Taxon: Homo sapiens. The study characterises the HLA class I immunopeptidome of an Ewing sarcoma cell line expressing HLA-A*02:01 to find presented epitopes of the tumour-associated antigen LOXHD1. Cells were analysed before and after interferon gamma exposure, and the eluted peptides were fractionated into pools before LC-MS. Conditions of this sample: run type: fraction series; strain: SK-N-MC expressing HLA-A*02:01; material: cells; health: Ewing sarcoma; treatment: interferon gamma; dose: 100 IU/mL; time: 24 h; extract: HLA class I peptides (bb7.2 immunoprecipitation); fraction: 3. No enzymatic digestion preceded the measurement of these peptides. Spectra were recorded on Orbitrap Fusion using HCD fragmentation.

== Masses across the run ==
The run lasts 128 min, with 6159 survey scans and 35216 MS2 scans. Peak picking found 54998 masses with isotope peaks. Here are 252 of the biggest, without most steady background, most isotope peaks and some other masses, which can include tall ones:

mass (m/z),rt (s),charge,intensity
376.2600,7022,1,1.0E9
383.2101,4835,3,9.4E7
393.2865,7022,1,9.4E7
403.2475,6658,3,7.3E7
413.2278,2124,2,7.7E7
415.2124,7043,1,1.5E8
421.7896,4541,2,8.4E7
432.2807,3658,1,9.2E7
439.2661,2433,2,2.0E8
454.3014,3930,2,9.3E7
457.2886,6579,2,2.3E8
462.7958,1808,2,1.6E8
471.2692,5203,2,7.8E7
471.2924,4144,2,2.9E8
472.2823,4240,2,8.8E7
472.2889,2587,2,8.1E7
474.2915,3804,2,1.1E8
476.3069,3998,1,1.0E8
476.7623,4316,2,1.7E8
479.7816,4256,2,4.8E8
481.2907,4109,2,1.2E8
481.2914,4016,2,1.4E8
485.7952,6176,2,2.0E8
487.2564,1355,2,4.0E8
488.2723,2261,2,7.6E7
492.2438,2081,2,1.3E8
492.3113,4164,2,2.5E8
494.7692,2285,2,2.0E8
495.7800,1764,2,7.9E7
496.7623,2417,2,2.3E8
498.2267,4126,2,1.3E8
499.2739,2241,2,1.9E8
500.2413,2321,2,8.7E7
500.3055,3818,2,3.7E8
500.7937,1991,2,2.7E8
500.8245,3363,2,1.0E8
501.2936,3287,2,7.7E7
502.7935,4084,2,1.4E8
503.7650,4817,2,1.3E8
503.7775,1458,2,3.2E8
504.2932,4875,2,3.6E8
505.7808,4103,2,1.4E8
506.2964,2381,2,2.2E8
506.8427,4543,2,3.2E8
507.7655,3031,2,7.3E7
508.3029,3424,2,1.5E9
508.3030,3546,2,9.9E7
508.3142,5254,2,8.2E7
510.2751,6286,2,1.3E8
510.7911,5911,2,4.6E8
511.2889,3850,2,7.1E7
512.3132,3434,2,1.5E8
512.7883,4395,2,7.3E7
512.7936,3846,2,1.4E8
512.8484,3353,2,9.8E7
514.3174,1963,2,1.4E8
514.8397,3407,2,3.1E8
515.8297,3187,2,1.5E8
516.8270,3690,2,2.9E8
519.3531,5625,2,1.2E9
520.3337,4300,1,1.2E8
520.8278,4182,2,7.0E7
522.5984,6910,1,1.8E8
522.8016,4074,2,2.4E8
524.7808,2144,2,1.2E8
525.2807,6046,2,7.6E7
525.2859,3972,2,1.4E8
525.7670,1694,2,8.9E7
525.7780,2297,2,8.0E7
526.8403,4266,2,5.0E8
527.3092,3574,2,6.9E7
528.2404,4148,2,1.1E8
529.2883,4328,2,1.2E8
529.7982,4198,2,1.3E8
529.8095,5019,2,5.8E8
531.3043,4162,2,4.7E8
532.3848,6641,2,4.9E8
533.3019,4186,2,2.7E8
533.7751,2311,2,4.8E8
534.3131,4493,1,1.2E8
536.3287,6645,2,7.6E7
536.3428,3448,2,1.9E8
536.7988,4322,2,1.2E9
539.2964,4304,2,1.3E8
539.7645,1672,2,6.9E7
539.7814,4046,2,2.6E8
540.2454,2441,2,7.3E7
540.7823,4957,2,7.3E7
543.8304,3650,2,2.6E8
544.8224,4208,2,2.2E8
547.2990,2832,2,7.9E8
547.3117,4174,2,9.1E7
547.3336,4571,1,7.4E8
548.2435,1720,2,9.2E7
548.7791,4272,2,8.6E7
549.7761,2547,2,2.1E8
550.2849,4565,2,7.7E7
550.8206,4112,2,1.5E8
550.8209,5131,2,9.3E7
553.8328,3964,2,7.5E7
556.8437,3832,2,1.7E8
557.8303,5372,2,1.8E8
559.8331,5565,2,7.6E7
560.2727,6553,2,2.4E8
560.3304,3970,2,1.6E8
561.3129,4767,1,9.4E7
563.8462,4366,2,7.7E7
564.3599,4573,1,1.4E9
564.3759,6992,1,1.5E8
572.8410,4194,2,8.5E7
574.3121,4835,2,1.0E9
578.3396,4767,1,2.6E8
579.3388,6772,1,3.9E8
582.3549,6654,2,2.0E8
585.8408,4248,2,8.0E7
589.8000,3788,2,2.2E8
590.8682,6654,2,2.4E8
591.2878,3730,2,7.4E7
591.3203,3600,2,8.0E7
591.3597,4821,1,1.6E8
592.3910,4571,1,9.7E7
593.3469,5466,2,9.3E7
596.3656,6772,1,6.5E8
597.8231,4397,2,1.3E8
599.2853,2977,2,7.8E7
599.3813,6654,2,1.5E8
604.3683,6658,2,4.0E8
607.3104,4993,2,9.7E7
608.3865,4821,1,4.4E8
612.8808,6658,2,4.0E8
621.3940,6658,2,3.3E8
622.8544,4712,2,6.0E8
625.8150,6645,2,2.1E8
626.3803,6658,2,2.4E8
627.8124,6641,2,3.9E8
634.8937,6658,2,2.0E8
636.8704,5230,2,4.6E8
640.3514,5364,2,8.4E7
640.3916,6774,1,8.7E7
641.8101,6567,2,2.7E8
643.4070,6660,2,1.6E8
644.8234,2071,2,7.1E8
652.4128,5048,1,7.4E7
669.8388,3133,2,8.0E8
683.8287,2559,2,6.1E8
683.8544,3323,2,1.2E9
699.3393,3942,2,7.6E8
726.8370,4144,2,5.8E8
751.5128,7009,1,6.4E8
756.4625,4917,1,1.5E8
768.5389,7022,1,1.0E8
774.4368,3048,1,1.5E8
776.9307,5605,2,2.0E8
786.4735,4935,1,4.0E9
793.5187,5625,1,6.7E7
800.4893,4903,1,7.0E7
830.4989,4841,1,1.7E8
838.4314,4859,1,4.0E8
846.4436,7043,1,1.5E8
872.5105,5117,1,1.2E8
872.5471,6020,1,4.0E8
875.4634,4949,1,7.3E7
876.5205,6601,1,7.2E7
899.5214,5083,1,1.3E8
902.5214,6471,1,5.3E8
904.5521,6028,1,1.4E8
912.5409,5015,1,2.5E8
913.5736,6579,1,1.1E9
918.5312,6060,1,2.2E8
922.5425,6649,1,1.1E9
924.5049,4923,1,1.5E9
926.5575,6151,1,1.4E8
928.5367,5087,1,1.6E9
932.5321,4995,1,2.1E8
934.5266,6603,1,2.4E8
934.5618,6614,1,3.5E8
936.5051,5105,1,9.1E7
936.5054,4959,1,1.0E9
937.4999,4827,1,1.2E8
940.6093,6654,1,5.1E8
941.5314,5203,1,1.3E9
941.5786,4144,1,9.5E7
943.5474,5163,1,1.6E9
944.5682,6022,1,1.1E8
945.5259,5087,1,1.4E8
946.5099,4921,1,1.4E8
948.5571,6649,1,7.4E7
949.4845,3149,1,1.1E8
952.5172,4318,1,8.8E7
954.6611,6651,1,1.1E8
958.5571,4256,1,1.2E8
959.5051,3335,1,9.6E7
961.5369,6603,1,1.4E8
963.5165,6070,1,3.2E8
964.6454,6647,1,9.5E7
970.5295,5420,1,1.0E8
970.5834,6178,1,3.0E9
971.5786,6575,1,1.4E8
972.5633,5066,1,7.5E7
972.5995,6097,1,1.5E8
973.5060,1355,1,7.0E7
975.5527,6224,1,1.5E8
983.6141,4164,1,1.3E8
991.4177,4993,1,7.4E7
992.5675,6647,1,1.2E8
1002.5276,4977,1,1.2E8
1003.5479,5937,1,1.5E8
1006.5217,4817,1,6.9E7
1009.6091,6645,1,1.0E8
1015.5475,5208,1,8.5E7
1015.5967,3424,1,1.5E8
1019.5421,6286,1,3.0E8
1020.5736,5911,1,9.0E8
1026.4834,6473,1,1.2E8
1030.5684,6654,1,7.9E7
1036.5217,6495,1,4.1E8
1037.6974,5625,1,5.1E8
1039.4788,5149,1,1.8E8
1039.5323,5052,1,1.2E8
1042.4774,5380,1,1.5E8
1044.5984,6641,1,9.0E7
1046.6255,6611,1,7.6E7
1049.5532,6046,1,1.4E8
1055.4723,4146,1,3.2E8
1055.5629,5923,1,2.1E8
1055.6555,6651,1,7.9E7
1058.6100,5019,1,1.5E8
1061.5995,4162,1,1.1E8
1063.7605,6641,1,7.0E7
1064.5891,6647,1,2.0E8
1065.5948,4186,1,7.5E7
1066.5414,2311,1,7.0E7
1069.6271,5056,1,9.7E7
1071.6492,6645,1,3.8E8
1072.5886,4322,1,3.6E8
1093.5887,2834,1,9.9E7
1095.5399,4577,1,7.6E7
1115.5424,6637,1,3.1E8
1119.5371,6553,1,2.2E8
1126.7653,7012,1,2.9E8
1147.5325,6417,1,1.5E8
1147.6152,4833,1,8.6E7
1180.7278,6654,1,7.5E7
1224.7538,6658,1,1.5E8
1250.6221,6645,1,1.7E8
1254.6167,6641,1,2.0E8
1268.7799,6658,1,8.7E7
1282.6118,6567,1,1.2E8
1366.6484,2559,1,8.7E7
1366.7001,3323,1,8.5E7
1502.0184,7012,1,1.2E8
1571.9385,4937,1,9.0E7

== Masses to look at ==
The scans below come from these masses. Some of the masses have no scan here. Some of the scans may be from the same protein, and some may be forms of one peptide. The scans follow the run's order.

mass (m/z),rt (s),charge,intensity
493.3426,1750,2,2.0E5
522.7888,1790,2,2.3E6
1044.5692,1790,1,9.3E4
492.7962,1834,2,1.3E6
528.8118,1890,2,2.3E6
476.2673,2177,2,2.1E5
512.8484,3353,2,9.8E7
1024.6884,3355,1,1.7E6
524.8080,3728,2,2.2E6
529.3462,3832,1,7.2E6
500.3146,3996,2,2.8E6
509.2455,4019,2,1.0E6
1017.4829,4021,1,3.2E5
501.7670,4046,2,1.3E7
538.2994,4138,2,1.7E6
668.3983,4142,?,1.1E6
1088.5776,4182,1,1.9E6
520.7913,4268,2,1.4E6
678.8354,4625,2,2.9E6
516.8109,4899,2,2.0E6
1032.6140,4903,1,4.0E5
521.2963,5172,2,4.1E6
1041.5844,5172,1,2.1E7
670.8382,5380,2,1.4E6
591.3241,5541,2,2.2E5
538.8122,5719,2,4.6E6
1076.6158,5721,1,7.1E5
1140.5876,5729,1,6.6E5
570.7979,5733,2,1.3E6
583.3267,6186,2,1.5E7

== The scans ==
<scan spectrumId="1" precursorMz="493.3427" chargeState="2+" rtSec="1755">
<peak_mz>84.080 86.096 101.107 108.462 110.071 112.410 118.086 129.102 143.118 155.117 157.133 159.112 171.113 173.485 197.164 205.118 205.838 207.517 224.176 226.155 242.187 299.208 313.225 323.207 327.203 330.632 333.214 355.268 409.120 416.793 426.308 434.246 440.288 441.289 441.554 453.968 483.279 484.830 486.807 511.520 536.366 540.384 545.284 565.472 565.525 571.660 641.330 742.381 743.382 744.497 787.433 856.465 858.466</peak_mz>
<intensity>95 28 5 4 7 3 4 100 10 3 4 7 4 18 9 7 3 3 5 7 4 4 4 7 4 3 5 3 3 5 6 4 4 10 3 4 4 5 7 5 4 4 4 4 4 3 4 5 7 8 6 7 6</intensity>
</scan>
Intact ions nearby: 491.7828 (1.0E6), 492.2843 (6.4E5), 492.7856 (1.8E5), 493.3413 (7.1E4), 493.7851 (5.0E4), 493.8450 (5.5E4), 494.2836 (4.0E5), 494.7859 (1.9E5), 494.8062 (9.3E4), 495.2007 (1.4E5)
Rank 1: KLIKAVKSV
Certainty: near certain, 98%
Source protein: DNA-directed RNA polymerase III subunit RPC6 (POLR3F, Q9H1D9)
Marked peaks: 84.08: imm K-NH3; 86.10: imm L/I; 101.11: a(1); 118.09: y(1); 205.12: y(2); 224.18: b(2)-H2O; 242.19: b(2); 333.21: y(3); 355.27: b(3); 484.83: prec-NH3++; 744.50: y(7)

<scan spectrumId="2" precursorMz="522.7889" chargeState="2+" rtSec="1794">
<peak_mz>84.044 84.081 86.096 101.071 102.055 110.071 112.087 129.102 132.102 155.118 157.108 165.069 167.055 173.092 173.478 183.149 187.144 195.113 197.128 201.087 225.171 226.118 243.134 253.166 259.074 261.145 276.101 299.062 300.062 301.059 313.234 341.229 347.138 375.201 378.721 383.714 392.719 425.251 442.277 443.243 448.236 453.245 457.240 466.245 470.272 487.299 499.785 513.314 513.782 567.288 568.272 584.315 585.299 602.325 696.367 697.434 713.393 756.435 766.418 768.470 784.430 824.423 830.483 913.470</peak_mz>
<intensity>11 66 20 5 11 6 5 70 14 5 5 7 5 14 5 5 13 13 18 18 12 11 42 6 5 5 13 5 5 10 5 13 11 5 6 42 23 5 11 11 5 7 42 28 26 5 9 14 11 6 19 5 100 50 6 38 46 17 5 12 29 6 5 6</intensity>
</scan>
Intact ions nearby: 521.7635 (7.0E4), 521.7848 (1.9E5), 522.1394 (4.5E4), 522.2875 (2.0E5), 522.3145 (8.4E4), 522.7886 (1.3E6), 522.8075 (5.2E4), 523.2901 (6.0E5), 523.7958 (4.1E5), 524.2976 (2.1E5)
Rank 1: RLAEDKAEL
Certainty: near certain, 99%
Source protein: Centrosome and spindle pole-associated protein 1 (CSPP1, Q1MSJ5)
Marked peaks: 84.04: imm E-H2O; 84.08: imm K-NH3; 86.10: imm L/I; 102.06: imm E; 112.09: imm R-NH3; 132.10: y(1); 173.09: int(AE-CO); 201.09: int(AE); 243.13: y(2)-H2O; 253.17: b(2)-NH3; 261.15: y(2); 313.23: a(3); 341.23: b(3); 383.71: b(7)-H2O++; 392.72: b(7)++; 442.28: a(4); 448.24: b(8)-H2O++; 453.25: b(4)-NH3; 457.24: b(8)++; 470.27: b(4); 513.78: prec-H2O++; 567.29: b(5)-H2O; 568.27: b(5)-NH3; 585.30: b(5); 696.37: b(6)-NH3; 713.39: b(6); 756.44: a(7); 766.42: b(7)-H2O; 784.43: b(7); 913.47: b(8)

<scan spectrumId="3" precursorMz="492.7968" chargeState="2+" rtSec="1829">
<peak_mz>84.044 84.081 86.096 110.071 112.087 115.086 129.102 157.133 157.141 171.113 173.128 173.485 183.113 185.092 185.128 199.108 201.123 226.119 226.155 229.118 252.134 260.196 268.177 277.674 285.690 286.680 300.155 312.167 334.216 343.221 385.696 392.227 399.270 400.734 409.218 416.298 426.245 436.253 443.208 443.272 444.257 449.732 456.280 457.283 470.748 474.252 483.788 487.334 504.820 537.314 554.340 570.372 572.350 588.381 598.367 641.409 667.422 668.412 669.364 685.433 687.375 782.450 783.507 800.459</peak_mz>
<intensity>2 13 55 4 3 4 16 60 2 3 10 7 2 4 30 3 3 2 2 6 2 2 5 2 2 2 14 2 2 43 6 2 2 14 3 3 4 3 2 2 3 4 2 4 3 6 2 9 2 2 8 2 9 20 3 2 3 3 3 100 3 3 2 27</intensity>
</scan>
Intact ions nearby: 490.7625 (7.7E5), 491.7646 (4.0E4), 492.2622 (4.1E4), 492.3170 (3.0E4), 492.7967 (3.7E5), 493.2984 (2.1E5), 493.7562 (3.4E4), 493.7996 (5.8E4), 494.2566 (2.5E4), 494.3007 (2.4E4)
Rank 1: ALDPTARKI
Certainty: near certain, 99%
Source protein: ATP-dependent RNA helicase DDX54 (DDX54, Q8TDD1)
Marked peaks: 84.08: imm K-NH3; 86.10: imm L/I; 112.09: imm R-NH3; 157.13: a(2); 171.11: int(PT-CO); 185.13: b(2); 199.11: int(PT); 201.12: int(LD-CO); 229.12: int(LD); 260.20: y(2); 285.69: y(5)-H2O++; 300.16: b(3); 334.22: y(6)-H2O++; 343.22: y(6)++; 399.27: y(3)-NH3; 400.73: y(7)++; 416.30: y(3); 426.25: int(PTAR); 483.79: prec-H2O++; 487.33: y(4); 554.34: int(PTARK); 570.37: y(5)-H2O; 588.38: y(5); 667.42: y(6)-H2O; 668.41: y(6)-NH3; 685.43: y(6); 782.45: y(7)-H2O; 800.46: y(7)

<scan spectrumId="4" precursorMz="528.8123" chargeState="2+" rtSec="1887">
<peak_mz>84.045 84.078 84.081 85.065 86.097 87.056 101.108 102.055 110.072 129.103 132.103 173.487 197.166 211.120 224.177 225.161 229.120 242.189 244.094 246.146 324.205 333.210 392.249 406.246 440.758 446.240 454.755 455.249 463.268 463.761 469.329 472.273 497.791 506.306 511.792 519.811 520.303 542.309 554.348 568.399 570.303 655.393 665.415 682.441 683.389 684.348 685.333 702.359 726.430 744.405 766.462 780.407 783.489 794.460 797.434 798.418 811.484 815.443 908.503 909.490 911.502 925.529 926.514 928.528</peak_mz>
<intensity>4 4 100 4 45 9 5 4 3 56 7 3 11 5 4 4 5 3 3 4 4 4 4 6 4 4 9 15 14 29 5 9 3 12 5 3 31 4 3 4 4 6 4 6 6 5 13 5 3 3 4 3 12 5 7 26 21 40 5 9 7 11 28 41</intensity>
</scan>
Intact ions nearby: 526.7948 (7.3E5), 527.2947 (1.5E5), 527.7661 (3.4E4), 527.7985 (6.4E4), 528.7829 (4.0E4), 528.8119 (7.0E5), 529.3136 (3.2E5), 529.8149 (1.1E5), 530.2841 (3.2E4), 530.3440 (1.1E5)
Rank 1: KLARVNENL
Certainty: near certain, 99%
Source protein: Microtubule nucleation factor SSNA1 (SSNA1, O43805)
Marked peaks: 84.05: imm E-H2O; 84.08: imm K-NH3; 86.10: imm L/I; 87.06: imm N; 101.11: a(1); 102.06: imm E; 132.10: y(1); 224.18: b(2)-H2O; 225.16: b(2)-NH3; 229.12: y(2)-NH3; 242.19: b(2); 244.09: int(NE); 246.15: y(2); 333.21: b(6)-NH3++; 406.25: b(7)++; 454.76: b(8)-NH3++; 463.27: b(8)++; 469.33: b(4); 519.81: prec-H2O++; 520.30: prec-NH3++; 568.40: b(5); 665.42: b(6)-NH3; 682.44: b(6); 744.41: y(6); 783.49: a(7); 794.46: b(7)-NH3; 797.43: y(7)-H2O; 798.42: y(7)-NH3; 811.48: b(7); 815.44: y(7); 908.50: b(8)-NH3; 911.50: y(8)-NH3; 925.53: b(8); 928.53: y(8)

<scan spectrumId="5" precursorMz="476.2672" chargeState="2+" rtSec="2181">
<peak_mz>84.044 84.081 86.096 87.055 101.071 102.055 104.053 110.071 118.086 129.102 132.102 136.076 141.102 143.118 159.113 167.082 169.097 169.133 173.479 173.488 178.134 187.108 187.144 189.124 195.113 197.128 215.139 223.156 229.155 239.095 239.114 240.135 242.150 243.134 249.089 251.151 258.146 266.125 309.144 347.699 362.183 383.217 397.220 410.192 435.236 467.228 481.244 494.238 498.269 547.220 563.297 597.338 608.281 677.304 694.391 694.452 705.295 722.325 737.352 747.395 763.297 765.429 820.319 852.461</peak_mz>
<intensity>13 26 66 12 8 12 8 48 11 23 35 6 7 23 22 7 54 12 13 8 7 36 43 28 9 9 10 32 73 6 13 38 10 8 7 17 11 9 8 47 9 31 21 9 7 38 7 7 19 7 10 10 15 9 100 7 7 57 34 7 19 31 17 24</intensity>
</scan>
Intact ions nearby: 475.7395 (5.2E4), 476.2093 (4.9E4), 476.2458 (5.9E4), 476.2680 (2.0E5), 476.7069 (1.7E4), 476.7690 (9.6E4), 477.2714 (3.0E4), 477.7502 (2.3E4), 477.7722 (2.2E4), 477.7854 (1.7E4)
Rank 1: VSAPVTHQL
Certainty: near certain, 99%
Source protein: Centrosome and spindle pole-associated protein 1 (CSPP1, Q1MSJ5)
Marked peaks: 84.04: imm Q-NH3; 86.10: imm L/I; 101.07: imm Q; 110.07: imm H; 132.10: y(1); 159.11: a(2); 169.10: b(2)-H2O; 169.13: int(PV-CO); 187.11: b(2); 197.13: int(PV); 239.11: int(TH); 240.14: b(3)-H2O; 242.15: y(2)-H2O; 243.13: y(2)-NH3; 258.15: b(3); 266.13: int(HQ); 347.70: y(6)++; 383.22: y(7)++; 397.22: y(3); 435.24: int(PVTH); 481.24: y(4)-NH3; 498.27: y(4); 563.30: int(PVTHQ); 597.34: y(5); 694.39: y(6); 765.43: y(7); 852.46: y(8)

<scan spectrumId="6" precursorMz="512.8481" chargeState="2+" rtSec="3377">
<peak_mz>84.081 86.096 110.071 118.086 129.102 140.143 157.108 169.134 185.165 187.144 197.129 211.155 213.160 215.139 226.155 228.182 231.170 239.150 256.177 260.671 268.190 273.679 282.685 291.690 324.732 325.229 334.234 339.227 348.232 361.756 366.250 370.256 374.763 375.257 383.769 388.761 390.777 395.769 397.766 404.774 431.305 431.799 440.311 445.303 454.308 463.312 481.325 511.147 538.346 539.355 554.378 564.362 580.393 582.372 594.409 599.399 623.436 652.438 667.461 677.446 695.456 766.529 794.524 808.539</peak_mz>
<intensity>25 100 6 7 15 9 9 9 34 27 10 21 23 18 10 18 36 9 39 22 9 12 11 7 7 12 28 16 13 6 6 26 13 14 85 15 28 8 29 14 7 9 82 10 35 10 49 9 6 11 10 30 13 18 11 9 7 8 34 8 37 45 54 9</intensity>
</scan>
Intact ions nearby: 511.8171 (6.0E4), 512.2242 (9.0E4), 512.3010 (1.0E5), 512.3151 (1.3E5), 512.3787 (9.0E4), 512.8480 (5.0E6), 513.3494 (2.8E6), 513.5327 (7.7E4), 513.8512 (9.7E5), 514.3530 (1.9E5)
Rank 1: RVPKTLVLV
Certainty: near certain, 99%
Source protein: Tumor necrosis factor receptor superfamily member 10B (TNFRSF10B, O14763)
Marked peaks: 84.08: imm K-NH3; 86.10: imm L/I; 118.09: y(1); 169.13: int(VP-CO); 187.14: int(TL-CO); 197.13: int(VP); 213.16: y(2)-H2O; 215.14: int(TL); 226.16: int(PK); 228.18: a(2); 231.17: y(2); 239.15: b(2)-NH3; 256.18: b(2); 282.69: b(5)-H2O++; 291.69: b(5)++; 339.23: b(6)-H2O++; 348.23: b(6)++; 388.76: b(7)-H2O++; 397.77: b(7)++; 445.30: b(8)-H2O++; 454.31: b(8)++; 463.31: b(4)-H2O; 481.33: b(4); 539.36: int(PKTLV); 554.38: a(5); 564.36: b(5)-H2O; 582.37: b(5); 652.44: int(PKTLVL); 667.46: a(6); 677.45: b(6)-H2O; 695.46: b(6); 766.53: a(7); 794.52: b(7)

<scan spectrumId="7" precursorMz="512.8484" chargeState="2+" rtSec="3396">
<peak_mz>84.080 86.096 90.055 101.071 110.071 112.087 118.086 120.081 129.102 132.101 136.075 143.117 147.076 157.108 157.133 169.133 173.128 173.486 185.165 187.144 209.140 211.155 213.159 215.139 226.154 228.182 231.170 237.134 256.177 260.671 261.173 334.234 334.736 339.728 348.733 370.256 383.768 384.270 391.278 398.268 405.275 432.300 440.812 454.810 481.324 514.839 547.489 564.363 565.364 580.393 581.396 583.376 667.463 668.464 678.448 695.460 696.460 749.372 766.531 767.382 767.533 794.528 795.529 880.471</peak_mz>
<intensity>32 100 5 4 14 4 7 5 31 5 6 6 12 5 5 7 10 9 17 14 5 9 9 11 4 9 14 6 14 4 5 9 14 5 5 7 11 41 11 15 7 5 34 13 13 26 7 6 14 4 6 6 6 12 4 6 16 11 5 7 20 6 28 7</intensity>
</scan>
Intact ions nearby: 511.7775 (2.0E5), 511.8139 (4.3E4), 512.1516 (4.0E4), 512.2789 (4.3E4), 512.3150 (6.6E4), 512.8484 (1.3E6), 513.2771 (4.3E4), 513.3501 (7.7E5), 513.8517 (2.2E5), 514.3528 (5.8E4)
The same precursor as scan 6 and at about the same time. Recurring here: scan 6's b(2), b(4), b(6), b(7), y(1) and y(2).
Rank 1: RVPKTLVLV
Certainty: near certain, 99%
Source protein: Tumor necrosis factor receptor superfamily member 10B (TNFRSF10B, O14763)
Marked peaks: 84.08: imm K-NH3; 86.10: imm L/I; 112.09: imm R-NH3; 118.09: y(1); 213.16: y(2)-H2O; 228.18: a(2); 231.17: y(2); 256.18: b(2); 481.32: b(4); 564.36: b(5)-H2O; 667.46: a(6); 695.46: b(6); 766.53: a(7); 794.53: b(7)

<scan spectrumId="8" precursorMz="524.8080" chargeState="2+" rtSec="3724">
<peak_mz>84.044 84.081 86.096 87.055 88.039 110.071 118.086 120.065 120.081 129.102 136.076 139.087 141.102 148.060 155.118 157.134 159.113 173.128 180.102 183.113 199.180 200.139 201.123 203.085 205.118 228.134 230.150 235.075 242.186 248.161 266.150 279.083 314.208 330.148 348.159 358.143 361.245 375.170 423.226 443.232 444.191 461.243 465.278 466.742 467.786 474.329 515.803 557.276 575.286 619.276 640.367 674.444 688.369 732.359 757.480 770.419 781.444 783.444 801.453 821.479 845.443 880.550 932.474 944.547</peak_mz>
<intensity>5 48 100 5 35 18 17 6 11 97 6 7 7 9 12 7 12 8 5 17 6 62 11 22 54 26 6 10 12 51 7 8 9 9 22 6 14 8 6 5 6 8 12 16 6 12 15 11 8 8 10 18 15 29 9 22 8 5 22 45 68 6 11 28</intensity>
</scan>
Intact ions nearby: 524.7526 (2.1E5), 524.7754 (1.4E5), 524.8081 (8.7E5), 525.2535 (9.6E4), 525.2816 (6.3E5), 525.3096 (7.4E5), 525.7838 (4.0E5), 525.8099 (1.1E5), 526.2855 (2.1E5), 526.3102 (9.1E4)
Rank 1: NLM[+15.9949]SIIIKT
Certainty: near certain, 99%
Source protein: E3 ubiquitin-protein ligase UBR2 (UBR2, Q8IWV8)
Marked peaks: 84.08: imm K-NH3; 86.10: imm L/I; 87.06: a(1); 120.07: y(1); 200.14: a(2); 228.13: b(2); 230.15: y(2)-H2O; 248.16: y(2); 314.21: int(SII); 330.15: int(LM[+15.9949]S-H2O); 348.16: int(LM[+15.9949]S); 358.14: b(3)-NH3; 361.25: y(3); 375.17: b(3); 444.19: b(4)-H2O; 461.24: int(LM[+15.9949]SI); 465.28: b(8)++; 467.79: y(8)++; 474.33: y(4); 515.80: prec-H2O++; 557.28: b(5)-H2O; 575.29: b(5); 674.44: y(6); 688.37: b(6); 757.48: y(7)-CH4SO; 783.44: b(7)-H2O; 801.45: b(7); 821.48: y(7)
Looks chimeric with: KM[+15.9949]VEDLISV/2 at m/z 525.28, with 118.09: y(1); 205.12: y(2); 619.28: b(5); 732.36: b(6); 845.44: b(7); 932.47: b(8)

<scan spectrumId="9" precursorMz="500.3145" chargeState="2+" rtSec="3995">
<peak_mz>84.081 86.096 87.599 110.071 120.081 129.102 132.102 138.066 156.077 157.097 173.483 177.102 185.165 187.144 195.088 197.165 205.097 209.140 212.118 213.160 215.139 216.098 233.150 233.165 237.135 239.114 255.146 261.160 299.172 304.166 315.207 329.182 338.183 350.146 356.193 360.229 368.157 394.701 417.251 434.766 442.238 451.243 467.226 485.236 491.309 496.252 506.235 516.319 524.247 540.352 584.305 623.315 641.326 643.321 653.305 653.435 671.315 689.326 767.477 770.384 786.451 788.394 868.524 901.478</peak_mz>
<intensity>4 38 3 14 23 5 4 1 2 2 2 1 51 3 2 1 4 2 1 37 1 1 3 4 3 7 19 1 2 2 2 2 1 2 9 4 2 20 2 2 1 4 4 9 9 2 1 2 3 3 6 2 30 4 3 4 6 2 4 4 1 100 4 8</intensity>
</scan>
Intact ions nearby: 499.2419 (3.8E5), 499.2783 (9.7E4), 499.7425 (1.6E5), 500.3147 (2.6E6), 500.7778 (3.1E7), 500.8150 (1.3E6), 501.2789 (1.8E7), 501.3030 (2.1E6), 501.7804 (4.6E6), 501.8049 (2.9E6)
Rank 1: KLLNAINTL
Certainty: very likely, 90%
Source protein: E3 ubiquitin-protein ligase DZIP3 (DZIP3, Q86Y13)
Marked peaks: 84.08: imm K-NH3; 86.10: imm L/I; 132.10: y(1); 215.14: y(2)-H2O; 233.15: y(2); 329.18: y(3)-H2O; 434.77: b(8)++; 491.31: prec-H2O++; 540.35: b(5); 653.44: b(6); 767.48: b(7); 868.52: b(8)
Looks chimeric with: VLFGVETHV/2 at m/z 500.78, with 213.16: b(2); 255.15: y(2); 356.19: y(3); 360.23: b(3); 417.25: b(4); 485.24: y(4); 516.32: b(5); 584.31: y(5); 641.33: y(6); 788.39: y(7); 901.48: y(8)

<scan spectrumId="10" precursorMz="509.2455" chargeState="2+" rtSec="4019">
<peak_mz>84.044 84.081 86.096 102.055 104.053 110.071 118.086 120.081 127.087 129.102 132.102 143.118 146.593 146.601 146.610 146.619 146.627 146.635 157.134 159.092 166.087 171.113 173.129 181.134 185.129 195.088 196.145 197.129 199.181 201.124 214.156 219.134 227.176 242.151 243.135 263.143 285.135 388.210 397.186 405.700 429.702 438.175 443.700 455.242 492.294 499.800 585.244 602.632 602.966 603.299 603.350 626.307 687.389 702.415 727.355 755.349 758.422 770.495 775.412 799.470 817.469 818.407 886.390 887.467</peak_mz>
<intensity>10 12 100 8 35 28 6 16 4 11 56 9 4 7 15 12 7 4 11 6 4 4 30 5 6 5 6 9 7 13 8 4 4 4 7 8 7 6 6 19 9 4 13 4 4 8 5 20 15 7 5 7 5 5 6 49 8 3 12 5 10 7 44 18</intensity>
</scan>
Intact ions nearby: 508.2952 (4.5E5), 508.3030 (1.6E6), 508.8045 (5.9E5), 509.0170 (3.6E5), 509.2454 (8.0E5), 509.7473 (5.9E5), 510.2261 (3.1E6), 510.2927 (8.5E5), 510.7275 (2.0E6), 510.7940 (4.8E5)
Rank 1: GLFHGNEML
Certainty: near certain, 99%
Source protein: Phosphatidylinositol 4,5-bisphosphate 3-kinase catalytic subunit delta isoform (PIK3CD, O00329)
Marked peaks: 84.04: imm E-H2O; 86.10: imm L/I; 102.06: imm E; 104.05: imm M; 110.07: imm H; 120.08: imm F; 132.10: y(1); 143.12: a(2); 171.11: b(2); 195.09: int(HG); 263.14: y(2); 285.14: int(FH); 438.18: int(HGNE); 443.70: b(8)++; 455.24: b(4); 626.31: b(6); 727.36: a(7); 755.35: b(7); 886.39: b(8)

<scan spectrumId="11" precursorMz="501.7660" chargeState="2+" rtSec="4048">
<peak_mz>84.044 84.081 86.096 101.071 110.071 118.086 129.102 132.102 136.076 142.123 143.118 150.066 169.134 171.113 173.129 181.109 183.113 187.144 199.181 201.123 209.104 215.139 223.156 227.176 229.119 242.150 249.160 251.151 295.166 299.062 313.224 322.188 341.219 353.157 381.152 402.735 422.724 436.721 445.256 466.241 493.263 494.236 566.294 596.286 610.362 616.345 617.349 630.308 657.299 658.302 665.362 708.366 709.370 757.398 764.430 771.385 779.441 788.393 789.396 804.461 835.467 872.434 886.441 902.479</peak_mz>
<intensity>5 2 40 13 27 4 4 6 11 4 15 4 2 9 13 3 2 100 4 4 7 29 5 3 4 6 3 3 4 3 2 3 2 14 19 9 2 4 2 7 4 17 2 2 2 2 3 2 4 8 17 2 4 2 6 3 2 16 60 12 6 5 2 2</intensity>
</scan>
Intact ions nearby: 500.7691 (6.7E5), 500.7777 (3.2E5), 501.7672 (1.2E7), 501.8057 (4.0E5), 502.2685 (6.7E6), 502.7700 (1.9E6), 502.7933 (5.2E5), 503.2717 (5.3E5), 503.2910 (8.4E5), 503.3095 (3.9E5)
Rank 1: TLGDAHIYL
Certainty: near certain, 98%
Source protein: Thymidylate synthase (TYMS, P04818)
Marked peaks: 86.10: imm L/I; 110.07: imm H; 132.10: y(1); 136.08: imm Y; 143.12: int(LG-CO); 171.11: int(LG); 181.11: int(AH-CO); 187.14: a(2); 209.10: int(AH); 215.14: b(2); 223.16: int(HI-CO); 251.15: int(HI); 295.17: y(2); 322.19: int(AHI); 381.15: int(GDAH); 616.35: y(5); 708.37: b(7); 788.39: y(7)

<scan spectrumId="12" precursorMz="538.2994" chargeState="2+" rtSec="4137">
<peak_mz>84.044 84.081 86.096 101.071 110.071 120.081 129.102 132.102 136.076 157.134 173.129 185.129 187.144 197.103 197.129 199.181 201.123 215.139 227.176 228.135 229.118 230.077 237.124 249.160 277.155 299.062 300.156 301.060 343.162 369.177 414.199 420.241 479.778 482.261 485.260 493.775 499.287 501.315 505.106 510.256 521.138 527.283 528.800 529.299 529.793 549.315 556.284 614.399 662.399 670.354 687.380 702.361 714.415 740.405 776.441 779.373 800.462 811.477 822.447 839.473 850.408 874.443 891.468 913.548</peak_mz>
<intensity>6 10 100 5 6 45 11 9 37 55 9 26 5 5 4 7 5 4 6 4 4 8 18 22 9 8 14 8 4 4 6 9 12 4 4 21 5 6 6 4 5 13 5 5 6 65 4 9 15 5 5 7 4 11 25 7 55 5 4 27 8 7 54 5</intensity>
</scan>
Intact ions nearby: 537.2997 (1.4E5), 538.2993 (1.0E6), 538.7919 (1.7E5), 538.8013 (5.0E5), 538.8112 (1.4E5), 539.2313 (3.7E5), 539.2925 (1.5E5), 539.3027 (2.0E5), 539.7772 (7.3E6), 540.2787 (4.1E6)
Rank 1: ALDNIGRVFA
Certainty: near certain, 99%
Source protein: Outer dynein arm-docking complex subunit 4 (ODAD4, Q96NG3)
Marked peaks: 86.10: imm L/I; 120.08: imm F; 157.13: a(2); 185.13: b(2); 201.12: int(LD-CO); 228.14: int(NI); 229.12: int(LD); 230.08: int(DN); 237.12: y(2); 300.16: b(3); 343.16: int(LDN); 414.20: b(4); 420.24: b(8)++; 485.26: b(9)-NH3++; 493.78: b(9)++; 499.29: a(5); 510.26: b(5)-NH3; 527.28: b(5); 529.30: prec-H2O++; 549.32: y(5); 662.40: y(6); 740.41: b(7); 776.44: y(7); 811.48: a(8); 822.45: b(8)-NH3; 839.47: b(8); 874.44: y(8)-NH3; 891.47: y(8)
Looks chimeric with: YLGEIVRNI/2 at m/z 538.81, with 132.10: y(1); 277.16: b(2); 501.32: y(4); 614.40: y(5); 800.46: y(7); 913.55: y(8)

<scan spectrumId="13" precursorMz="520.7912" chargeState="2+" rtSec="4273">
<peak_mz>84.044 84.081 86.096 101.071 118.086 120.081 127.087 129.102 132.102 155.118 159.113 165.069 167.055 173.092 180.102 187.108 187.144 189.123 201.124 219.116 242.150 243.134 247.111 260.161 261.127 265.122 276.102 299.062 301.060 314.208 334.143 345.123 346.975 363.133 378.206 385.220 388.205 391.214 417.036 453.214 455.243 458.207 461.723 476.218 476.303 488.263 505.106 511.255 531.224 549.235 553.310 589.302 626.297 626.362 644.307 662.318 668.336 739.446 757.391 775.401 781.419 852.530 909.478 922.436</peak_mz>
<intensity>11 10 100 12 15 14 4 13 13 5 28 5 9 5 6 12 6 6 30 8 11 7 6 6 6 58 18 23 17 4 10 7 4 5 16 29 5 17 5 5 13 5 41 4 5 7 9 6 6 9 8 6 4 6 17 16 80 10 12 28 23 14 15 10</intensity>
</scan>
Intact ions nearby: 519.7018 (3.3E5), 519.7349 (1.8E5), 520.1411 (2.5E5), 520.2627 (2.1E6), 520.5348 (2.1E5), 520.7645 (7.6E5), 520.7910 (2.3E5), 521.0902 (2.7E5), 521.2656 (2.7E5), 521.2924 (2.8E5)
Rank 1: RLDPADLQL
Certainty: near certain, 99%
Source protein: Vacuolar fusion protein MON1 homolog B (MON1B, Q7L1V2)
Marked peaks: 84.04: imm Q-NH3; 86.10: imm L/I; 101.07: imm Q; 132.10: y(1); 242.15: y(2)-H2O; 243.13: y(2)-NH3; 260.16: y(2); 385.22: b(3); 391.21: b(7)++; 455.24: b(8)++; 553.31: b(5); 668.34: b(6); 781.42: b(7); 909.48: b(8)

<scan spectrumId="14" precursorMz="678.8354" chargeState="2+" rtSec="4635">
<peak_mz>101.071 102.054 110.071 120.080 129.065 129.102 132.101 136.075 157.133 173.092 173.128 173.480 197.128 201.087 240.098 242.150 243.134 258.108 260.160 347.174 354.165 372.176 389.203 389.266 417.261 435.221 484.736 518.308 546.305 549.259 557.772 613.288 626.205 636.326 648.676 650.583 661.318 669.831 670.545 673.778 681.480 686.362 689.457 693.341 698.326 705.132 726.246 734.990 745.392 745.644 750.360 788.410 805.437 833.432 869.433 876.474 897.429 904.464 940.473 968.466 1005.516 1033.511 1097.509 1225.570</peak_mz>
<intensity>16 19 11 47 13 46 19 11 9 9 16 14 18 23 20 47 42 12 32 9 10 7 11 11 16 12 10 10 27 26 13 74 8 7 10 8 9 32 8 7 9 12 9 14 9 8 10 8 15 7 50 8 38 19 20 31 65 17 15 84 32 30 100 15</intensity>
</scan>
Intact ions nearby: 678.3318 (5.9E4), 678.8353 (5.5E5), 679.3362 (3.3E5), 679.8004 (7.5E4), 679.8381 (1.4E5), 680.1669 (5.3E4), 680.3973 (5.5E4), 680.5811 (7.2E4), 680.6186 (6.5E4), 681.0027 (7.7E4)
Rank 1: RLFEM[+15.9949]GFAEQL
Certainty: near certain, 99%
Source protein: ATP-dependent RNA helicase DDX54 (DDX54, Q8TDD1)
Marked peaks: 101.07: imm Q; 102.05: imm E; 120.08: imm F; 132.10: y(1); 173.09: int(AE-CO); 201.09: int(AE); 240.10: int(EQ-H2O); 242.15: y(2)-H2O; 243.13: y(2)-NH3; 258.11: int(EQ); 260.16: y(2); 347.17: b(5)++; 372.18: y(3)-NH3; 389.20: y(3); 389.27: a(3); 417.26: b(3); 484.74: b(8)++; 518.31: a(4); 546.31: b(4); 549.26: b(9)++; 613.29: b(10)++; 669.83: prec-H2O++; 686.36: b(6)-CH4SO; 693.34: b(5); 750.36: b(6); 833.43: b(7)-CH4SO; 869.43: a(7); 897.43: b(7); 904.46: b(8)-CH4SO; 940.47: a(8); 968.47: b(8); 1033.51: b(9)-CH4SO; 1097.51: b(9); 1225.57: b(10)

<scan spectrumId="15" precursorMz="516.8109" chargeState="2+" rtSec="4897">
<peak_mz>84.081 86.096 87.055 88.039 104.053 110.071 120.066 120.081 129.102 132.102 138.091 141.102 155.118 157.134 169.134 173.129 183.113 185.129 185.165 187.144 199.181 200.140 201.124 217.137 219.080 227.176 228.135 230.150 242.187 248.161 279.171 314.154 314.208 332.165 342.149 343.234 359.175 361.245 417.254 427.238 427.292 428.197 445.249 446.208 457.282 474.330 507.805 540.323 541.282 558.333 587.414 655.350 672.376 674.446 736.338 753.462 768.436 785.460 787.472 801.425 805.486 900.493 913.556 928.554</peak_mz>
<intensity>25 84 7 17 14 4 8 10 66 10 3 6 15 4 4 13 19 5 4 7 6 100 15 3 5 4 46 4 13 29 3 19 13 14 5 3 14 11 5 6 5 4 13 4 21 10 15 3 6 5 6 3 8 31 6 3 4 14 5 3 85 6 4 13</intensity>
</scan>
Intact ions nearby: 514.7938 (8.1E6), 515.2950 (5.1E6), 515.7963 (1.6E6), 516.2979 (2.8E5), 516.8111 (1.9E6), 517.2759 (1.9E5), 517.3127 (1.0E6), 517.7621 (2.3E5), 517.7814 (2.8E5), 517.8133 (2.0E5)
Relative to scan 8, this peptide measures about 15.99 Da lighter. Shared peaks include scan 8's b(2), y(1), y(2), y(3), y(4) and y(6). Shifted by that mass, divided by the ion's charge: that scan's b(3) to 359.18, b(6) to 672.38, b(7) to 785.46, b(8)++ to 457.28, y(7) to 805.49.
Rank 1: NLMSIIIKT
Certainty: near certain, 99%
Source protein: E3 ubiquitin-protein ligase UBR2 (UBR2, Q8IWV8)
Marked peaks: 84.08: imm K-NH3; 86.10: imm L/I; 87.06: a(1); 104.05: imm M; 120.07: y(1); 173.13: int(SI-CO); 183.11: int(SI-H2O); 199.18: int(II-CO); 200.14: a(2); 201.12: int(SI); 219.08: int(MS); 227.18: int(II); 228.14: b(2); 230.15: y(2)-H2O; 242.19: int(IK); 248.16: y(2); 314.15: int(LMS-H2O); 314.21: int(SII); 332.17: int(LMS); 342.15: b(3)-NH3; 343.23: y(3)-H2O; 359.18: b(3); 361.25: y(3); 427.29: int(SIII); 428.20: b(4)-H2O; 445.25: int(LMSI); 446.21: b(4); 457.28: b(8)++; 474.33: y(4); 507.81: prec-H2O++; 541.28: b(5)-H2O; 587.41: y(5); 655.35: b(6)-NH3; 672.38: b(6); 674.45: y(6); 768.44: b(7)-NH3; 785.46: b(7); 787.47: y(7)-H2O; 805.49: y(7); 913.56: b(8)

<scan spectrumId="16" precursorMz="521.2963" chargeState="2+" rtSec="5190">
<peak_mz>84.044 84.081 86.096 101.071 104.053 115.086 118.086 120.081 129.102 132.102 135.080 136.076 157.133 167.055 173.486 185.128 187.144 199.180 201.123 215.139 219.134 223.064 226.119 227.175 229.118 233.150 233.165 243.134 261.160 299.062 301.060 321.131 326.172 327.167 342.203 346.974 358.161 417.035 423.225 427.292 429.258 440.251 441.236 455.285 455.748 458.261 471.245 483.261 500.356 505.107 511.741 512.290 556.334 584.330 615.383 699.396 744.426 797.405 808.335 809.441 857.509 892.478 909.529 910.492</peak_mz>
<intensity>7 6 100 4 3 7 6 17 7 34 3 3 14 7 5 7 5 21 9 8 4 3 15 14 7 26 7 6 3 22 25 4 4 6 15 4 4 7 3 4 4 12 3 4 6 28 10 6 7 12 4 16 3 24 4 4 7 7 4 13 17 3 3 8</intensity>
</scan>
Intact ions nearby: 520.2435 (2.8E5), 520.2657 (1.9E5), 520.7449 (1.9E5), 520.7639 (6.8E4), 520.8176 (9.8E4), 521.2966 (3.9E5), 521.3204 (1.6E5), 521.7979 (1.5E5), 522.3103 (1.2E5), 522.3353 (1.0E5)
Rank 1: ILDIEPQTL
Certainty: near certain, 99%
Source protein: 55 kDa erythrocyte membrane protein (MPP1, Q00013)
Marked peaks: 84.04: imm E-H2O; 86.10: imm L/I; 101.07: imm Q; 132.10: y(1); 199.18: a(2); 201.12: int(LD-CO); 215.14: y(2)-H2O; 226.12: int(PQ); 227.18: b(2); 229.12: int(LD); 233.15: y(2); 243.13: int(IE); 327.17: int(PQT); 342.20: b(3); 358.16: int(DIE); 427.29: a(4); 440.25: y(4)-H2O; 441.24: y(4)-NH3; 455.29: b(4); 458.26: y(4); 471.25: int(LDIE); 512.29: prec-H2O++; 556.33: a(5); 584.33: b(5); 797.41: y(7)-H2O; 809.44: b(7); 892.48: b(8)-H2O; 910.49: b(8)

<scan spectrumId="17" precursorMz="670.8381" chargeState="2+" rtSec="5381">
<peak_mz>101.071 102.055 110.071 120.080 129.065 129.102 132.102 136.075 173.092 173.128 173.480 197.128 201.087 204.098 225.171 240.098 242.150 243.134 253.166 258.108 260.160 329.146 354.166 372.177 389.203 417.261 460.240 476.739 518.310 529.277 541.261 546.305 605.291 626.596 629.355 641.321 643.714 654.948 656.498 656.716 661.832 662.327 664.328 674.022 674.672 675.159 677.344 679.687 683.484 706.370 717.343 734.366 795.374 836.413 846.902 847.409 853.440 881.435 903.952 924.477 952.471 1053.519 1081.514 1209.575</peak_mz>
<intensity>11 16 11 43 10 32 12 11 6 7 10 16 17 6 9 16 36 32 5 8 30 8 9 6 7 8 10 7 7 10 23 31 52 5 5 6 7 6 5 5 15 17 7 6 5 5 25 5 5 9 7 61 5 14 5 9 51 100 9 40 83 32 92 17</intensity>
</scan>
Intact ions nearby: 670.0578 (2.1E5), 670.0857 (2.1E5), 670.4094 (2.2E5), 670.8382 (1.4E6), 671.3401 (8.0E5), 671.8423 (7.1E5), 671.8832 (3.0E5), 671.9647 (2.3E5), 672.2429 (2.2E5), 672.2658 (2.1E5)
Compared with scan 14, this peptide measures about 15.99 Da lighter. Recurring here: that scan's b(3), b(4), y(1), y(2) and y(3). Moved by the same mass, divided by the ion's charge: scan 14's b(5) to 677.34, b(6) to 734.37, b(7) to 881.44, b(8) to 952.47, b(8)++ to 476.74.
Rank 1: RLFEMGFAEQL
Certainty: near certain, 99%
Source protein: ATP-dependent RNA helicase DDX54 (DDX54, Q8TDD1)
Marked peaks: 101.07: imm Q; 102.06: imm E; 120.08: imm F; 132.10: y(1); 173.09: int(AE-CO); 201.09: int(AE); 240.10: int(EQ-H2O); 242.15: y(2)-H2O; 243.13: y(2)-NH3; 253.17: b(2)-NH3; 258.11: int(EQ); 260.16: y(2); 329.15: int(AEQ); 372.18: y(3)-NH3; 389.20: y(3); 417.26: b(3); 460.24: y(4); 476.74: b(8)++; 518.31: a(4); 529.28: b(4)-NH3; 541.26: b(9)++; 546.31: b(4); 605.29: b(10)++; 661.83: prec-H2O++; 662.33: prec-NH3++; 664.33: y(6); 677.34: b(5); 706.37: a(6); 717.34: b(6)-NH3; 734.37: b(6); 795.37: y(7); 853.44: a(7); 881.44: b(7); 924.48: a(8); 952.47: b(8); 1053.52: a(9); 1081.51: b(9); 1209.58: b(10)

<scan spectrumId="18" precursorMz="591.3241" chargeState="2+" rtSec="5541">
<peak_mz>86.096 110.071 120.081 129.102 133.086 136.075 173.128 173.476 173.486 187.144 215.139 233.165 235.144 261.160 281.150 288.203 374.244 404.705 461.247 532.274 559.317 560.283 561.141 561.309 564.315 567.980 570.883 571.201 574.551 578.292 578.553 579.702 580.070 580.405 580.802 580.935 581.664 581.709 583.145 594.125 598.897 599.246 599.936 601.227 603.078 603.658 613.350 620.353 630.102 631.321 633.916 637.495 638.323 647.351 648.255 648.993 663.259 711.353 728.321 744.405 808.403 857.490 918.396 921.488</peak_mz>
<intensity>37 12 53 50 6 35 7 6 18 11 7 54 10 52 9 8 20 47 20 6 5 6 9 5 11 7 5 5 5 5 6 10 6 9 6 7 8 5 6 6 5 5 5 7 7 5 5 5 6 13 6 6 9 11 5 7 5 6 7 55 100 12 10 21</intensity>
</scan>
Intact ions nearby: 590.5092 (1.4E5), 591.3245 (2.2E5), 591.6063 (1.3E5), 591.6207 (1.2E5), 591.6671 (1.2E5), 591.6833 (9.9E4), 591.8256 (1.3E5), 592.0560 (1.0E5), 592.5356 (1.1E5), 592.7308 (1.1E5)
Rank 1: FLLPM[+15.9949]FERL
Certainty: near certain, 99%
Source protein: ATP-dependent RNA helicase DDX54 (DDX54, Q8TDD1)
Marked peaks: 86.10: imm L/I; 120.08: imm F; 233.17: a(2); 261.16: b(2); 288.20: y(2); 374.24: b(3); 404.71: y(6)++; 461.25: y(7)++; 564.32: y(4); 647.35: y(5)-CH4SO; 711.35: y(5); 744.41: y(6)-CH4SO; 808.40: y(6); 857.49: y(7)-CH4SO; 921.49: y(7)

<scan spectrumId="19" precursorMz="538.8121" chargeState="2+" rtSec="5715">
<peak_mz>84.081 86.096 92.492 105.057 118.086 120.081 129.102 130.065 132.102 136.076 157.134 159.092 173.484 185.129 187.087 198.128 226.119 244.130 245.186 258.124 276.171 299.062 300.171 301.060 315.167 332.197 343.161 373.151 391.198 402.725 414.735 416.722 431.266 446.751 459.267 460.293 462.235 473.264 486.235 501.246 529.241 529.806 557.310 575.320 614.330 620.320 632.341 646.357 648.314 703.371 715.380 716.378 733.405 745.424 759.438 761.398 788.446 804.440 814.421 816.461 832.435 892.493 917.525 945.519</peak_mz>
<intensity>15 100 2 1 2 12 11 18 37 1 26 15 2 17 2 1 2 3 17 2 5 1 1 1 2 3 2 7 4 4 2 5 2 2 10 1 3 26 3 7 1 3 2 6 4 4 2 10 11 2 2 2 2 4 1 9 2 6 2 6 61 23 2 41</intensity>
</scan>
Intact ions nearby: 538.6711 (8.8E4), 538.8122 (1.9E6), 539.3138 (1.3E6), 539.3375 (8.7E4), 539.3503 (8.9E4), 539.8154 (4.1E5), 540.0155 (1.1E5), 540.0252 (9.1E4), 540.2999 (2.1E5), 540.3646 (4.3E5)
Rank 1: ALFKDAWLL
Certainty: near certain, 99%
Source protein: F-box only protein 42 (FBXO42, Q6P3S6)
Marked peaks: 84.08: imm K-NH3; 86.10: imm L/I; 120.08: imm F; 132.10: y(1); 157.13: a(2); 159.09: imm W; 185.13: b(2); 244.13: int(KD); 245.19: y(2); 258.12: int(AW); 276.17: int(FK); 300.17: int(WL); 315.17: b(6)-NH3++; 332.20: b(3); 373.15: int(DAW); 391.20: int(FKD); 416.72: b(7)++; 431.27: y(3); 446.75: y(7)++; 460.29: b(4); 462.24: int(FKDA); 473.26: b(8)++; 486.24: int(DAWL); 501.25: int(KDAW); 529.81: prec-H2O++; 557.31: b(5)-H2O; 575.32: b(5); 646.36: b(6); 745.42: y(6); 804.44: a(7); 814.42: b(7)-H2O; 832.44: b(7); 892.49: y(7); 917.53: a(8); 945.52: b(8)

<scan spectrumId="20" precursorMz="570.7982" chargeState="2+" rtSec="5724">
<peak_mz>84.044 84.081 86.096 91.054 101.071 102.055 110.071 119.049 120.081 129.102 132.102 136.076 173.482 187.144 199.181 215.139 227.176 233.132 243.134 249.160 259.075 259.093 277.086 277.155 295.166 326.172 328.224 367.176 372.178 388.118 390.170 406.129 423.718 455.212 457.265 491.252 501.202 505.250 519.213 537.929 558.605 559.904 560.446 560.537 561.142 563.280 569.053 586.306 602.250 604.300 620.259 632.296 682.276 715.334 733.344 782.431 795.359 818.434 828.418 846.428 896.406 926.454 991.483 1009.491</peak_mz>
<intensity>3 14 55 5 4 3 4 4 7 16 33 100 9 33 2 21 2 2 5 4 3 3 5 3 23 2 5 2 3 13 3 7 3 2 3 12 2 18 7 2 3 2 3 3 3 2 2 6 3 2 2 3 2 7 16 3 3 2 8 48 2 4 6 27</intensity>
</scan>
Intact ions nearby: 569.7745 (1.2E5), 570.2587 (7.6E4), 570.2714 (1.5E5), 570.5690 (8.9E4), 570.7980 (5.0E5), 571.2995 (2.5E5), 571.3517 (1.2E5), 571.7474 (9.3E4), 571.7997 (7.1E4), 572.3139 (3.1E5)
Rank 1: TLIEEM[+15.9949]LYL
Certainty: near certain, 99%
Source protein: E3 ubiquitin-protein ligase UBR2 (UBR2, Q8IWV8)
Marked peaks: 84.04: imm E-H2O; 86.10: imm L/I; 102.06: imm E; 132.10: y(1); 136.08: imm Y; 187.14: a(2); 199.18: int(LI-CO); 215.14: b(2); 227.18: int(LI); 243.13: int(IE); 259.08: int(EM[+15.9949]-H2O); 259.09: int(EE); 277.09: int(EM[+15.9949]); 277.16: y(2)-H2O; 295.17: y(2); 328.22: b(3); 372.18: int(IEE); 388.12: int(EEM[+15.9949]-H2O); 390.17: int(EM[+15.9949]L); 406.13: int(EEM[+15.9949]); 457.27: b(4); 519.21: int(IEEM[+15.9949]); 586.31: b(5); 715.33: b(6)-H2O; 733.34: b(6); 782.43: b(7)-CH4SO; 795.36: y(6)-H2O; 818.43: a(7); 828.42: b(7)-H2O; 846.43: b(7); 926.45: y(7); 991.48: b(8)-H2O; 1009.49: b(8)

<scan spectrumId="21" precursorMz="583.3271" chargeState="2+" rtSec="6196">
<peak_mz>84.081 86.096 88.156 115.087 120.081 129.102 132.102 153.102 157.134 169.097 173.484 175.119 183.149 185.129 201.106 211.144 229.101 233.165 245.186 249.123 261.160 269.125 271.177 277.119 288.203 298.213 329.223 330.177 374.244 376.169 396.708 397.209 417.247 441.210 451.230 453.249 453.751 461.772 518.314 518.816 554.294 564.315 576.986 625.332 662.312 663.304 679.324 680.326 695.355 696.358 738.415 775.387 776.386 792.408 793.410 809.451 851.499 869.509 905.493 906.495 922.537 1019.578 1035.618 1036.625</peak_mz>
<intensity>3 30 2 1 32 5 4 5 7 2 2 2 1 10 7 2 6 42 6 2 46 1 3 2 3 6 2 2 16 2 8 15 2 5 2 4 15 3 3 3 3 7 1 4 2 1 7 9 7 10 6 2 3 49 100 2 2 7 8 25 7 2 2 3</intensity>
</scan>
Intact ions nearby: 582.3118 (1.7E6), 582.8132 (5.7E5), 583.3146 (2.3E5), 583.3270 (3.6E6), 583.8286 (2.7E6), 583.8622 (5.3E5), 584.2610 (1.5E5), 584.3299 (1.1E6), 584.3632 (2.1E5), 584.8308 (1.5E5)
Relative to scan 18, the neutral mass is about 15.99 Da lighter. Shared peaks include scan 18's b(2), b(3), y(2) and y(4). Shifted by that mass, divided by the ion's charge: that scan's y(5) to 695.36, y(6) to 792.41, y(6)++ to 396.71, y(7) to 905.49, y(7)++ to 453.25.
Rank 1: FLLPMFERL
Certainty: near certain, 99%
Source protein: ATP-dependent RNA helicase DDX54 (DDX54, Q8TDD1)
Marked peaks: 86.10: imm L/I; 120.08: imm F; 132.10: y(1); 183.15: int(LP-CO); 201.11: int(PM-CO); 211.14: int(LP); 229.10: int(PM); 233.17: a(2); 249.12: int(FE-CO); 261.16: b(2); 271.18: y(2)-NH3; 277.12: int(FE); 288.20: y(2); 374.24: b(3); 376.17: int(PMF); 396.71: y(6)++; 417.25: y(3); 453.25: y(7)++; 564.32: y(4); 695.36: y(5); 775.39: y(6)-NH3; 792.41: y(6); 905.49: y(7)

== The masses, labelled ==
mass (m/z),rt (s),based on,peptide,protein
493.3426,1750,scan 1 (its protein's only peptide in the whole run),KLIKAVKSV,POLR3F (rests on one peptide)
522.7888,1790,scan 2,RLAEDKAEL,CSPP1
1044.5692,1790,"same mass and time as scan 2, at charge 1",RLAEDKAEL,CSPP1
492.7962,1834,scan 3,ALDPTARKI,DDX54
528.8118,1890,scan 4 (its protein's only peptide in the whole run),KLARVNENL,SSNA1 (rests on one peptide)
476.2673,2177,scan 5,VSAPVTHQL,CSPP1
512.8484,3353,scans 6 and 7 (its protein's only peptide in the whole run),RVPKTLVLV,TNFRSF10B (rests on one peptide)
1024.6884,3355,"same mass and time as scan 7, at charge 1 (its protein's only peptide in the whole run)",RVPKTLVLV,TNFRSF10B (rests on one peptide)
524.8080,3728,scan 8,NLM[+15.9949]SIIIKT,UBR2
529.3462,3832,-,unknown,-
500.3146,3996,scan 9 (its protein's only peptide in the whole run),KLLNAINTL,DZIP3 (rests on one peptide)
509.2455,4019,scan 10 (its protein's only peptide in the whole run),GLFHGNEML,PIK3CD (rests on one peptide)
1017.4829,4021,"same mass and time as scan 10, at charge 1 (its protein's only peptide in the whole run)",GLFHGNEML,PIK3CD (rests on one peptide)
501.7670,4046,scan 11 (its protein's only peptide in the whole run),TLGDAHIYL,TYMS (rests on one peptide)
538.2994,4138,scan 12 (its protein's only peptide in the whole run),ALDNIGRVFA,ODAD4 (rests on one peptide)
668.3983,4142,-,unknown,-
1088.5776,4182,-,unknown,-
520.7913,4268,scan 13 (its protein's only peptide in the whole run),RLDPADLQL,MON1B (rests on one peptide)
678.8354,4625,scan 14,RLFEM[+15.9949]GFAEQL,DDX54
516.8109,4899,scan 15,NLMSIIIKT,UBR2
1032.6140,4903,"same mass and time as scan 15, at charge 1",NLMSIIIKT,UBR2
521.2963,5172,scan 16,ILDIEPQTL,MPP1
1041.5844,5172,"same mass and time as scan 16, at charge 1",ILDIEPQTL,MPP1
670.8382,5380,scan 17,RLFEMGFAEQL,DDX54
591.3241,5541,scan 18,FLLPM[+15.9949]FERL,DDX54
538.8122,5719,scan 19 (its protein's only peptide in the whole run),ALFKDAWLL,FBXO42 (rests on one peptide)
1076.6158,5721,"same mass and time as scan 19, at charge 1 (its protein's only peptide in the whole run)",ALFKDAWLL,FBXO42 (rests on one peptide)
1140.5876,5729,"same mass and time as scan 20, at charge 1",TLIEEM[+15.9949]LYL,UBR2
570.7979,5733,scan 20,TLIEEM[+15.9949]LYL,UBR2
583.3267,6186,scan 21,FLLPMFERL,DDX54

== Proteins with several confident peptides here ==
- Scans 2 and 5: 2 peptides of Centrosome and spindle pole-associated protein 1 (CSPP1, Q1MSJ5). These scans cover residues 51-59 and 583-591 of its 1256 residues.
- Scans 3, 14, 17, 18 and 21: 3 peptides of ATP-dependent RNA helicase DDX54 (DDX54, Q8TDD1). These scans cover residues 150-158, 251-261 and 371-379 of its 881 residues.
- Scans 8, 15 and 20: 2 peptides of E3 ubiquitin-protein ligase UBR2 (UBR2, Q8IWV8). These scans cover residues 436-444 and 748-756 of its 1755 residues.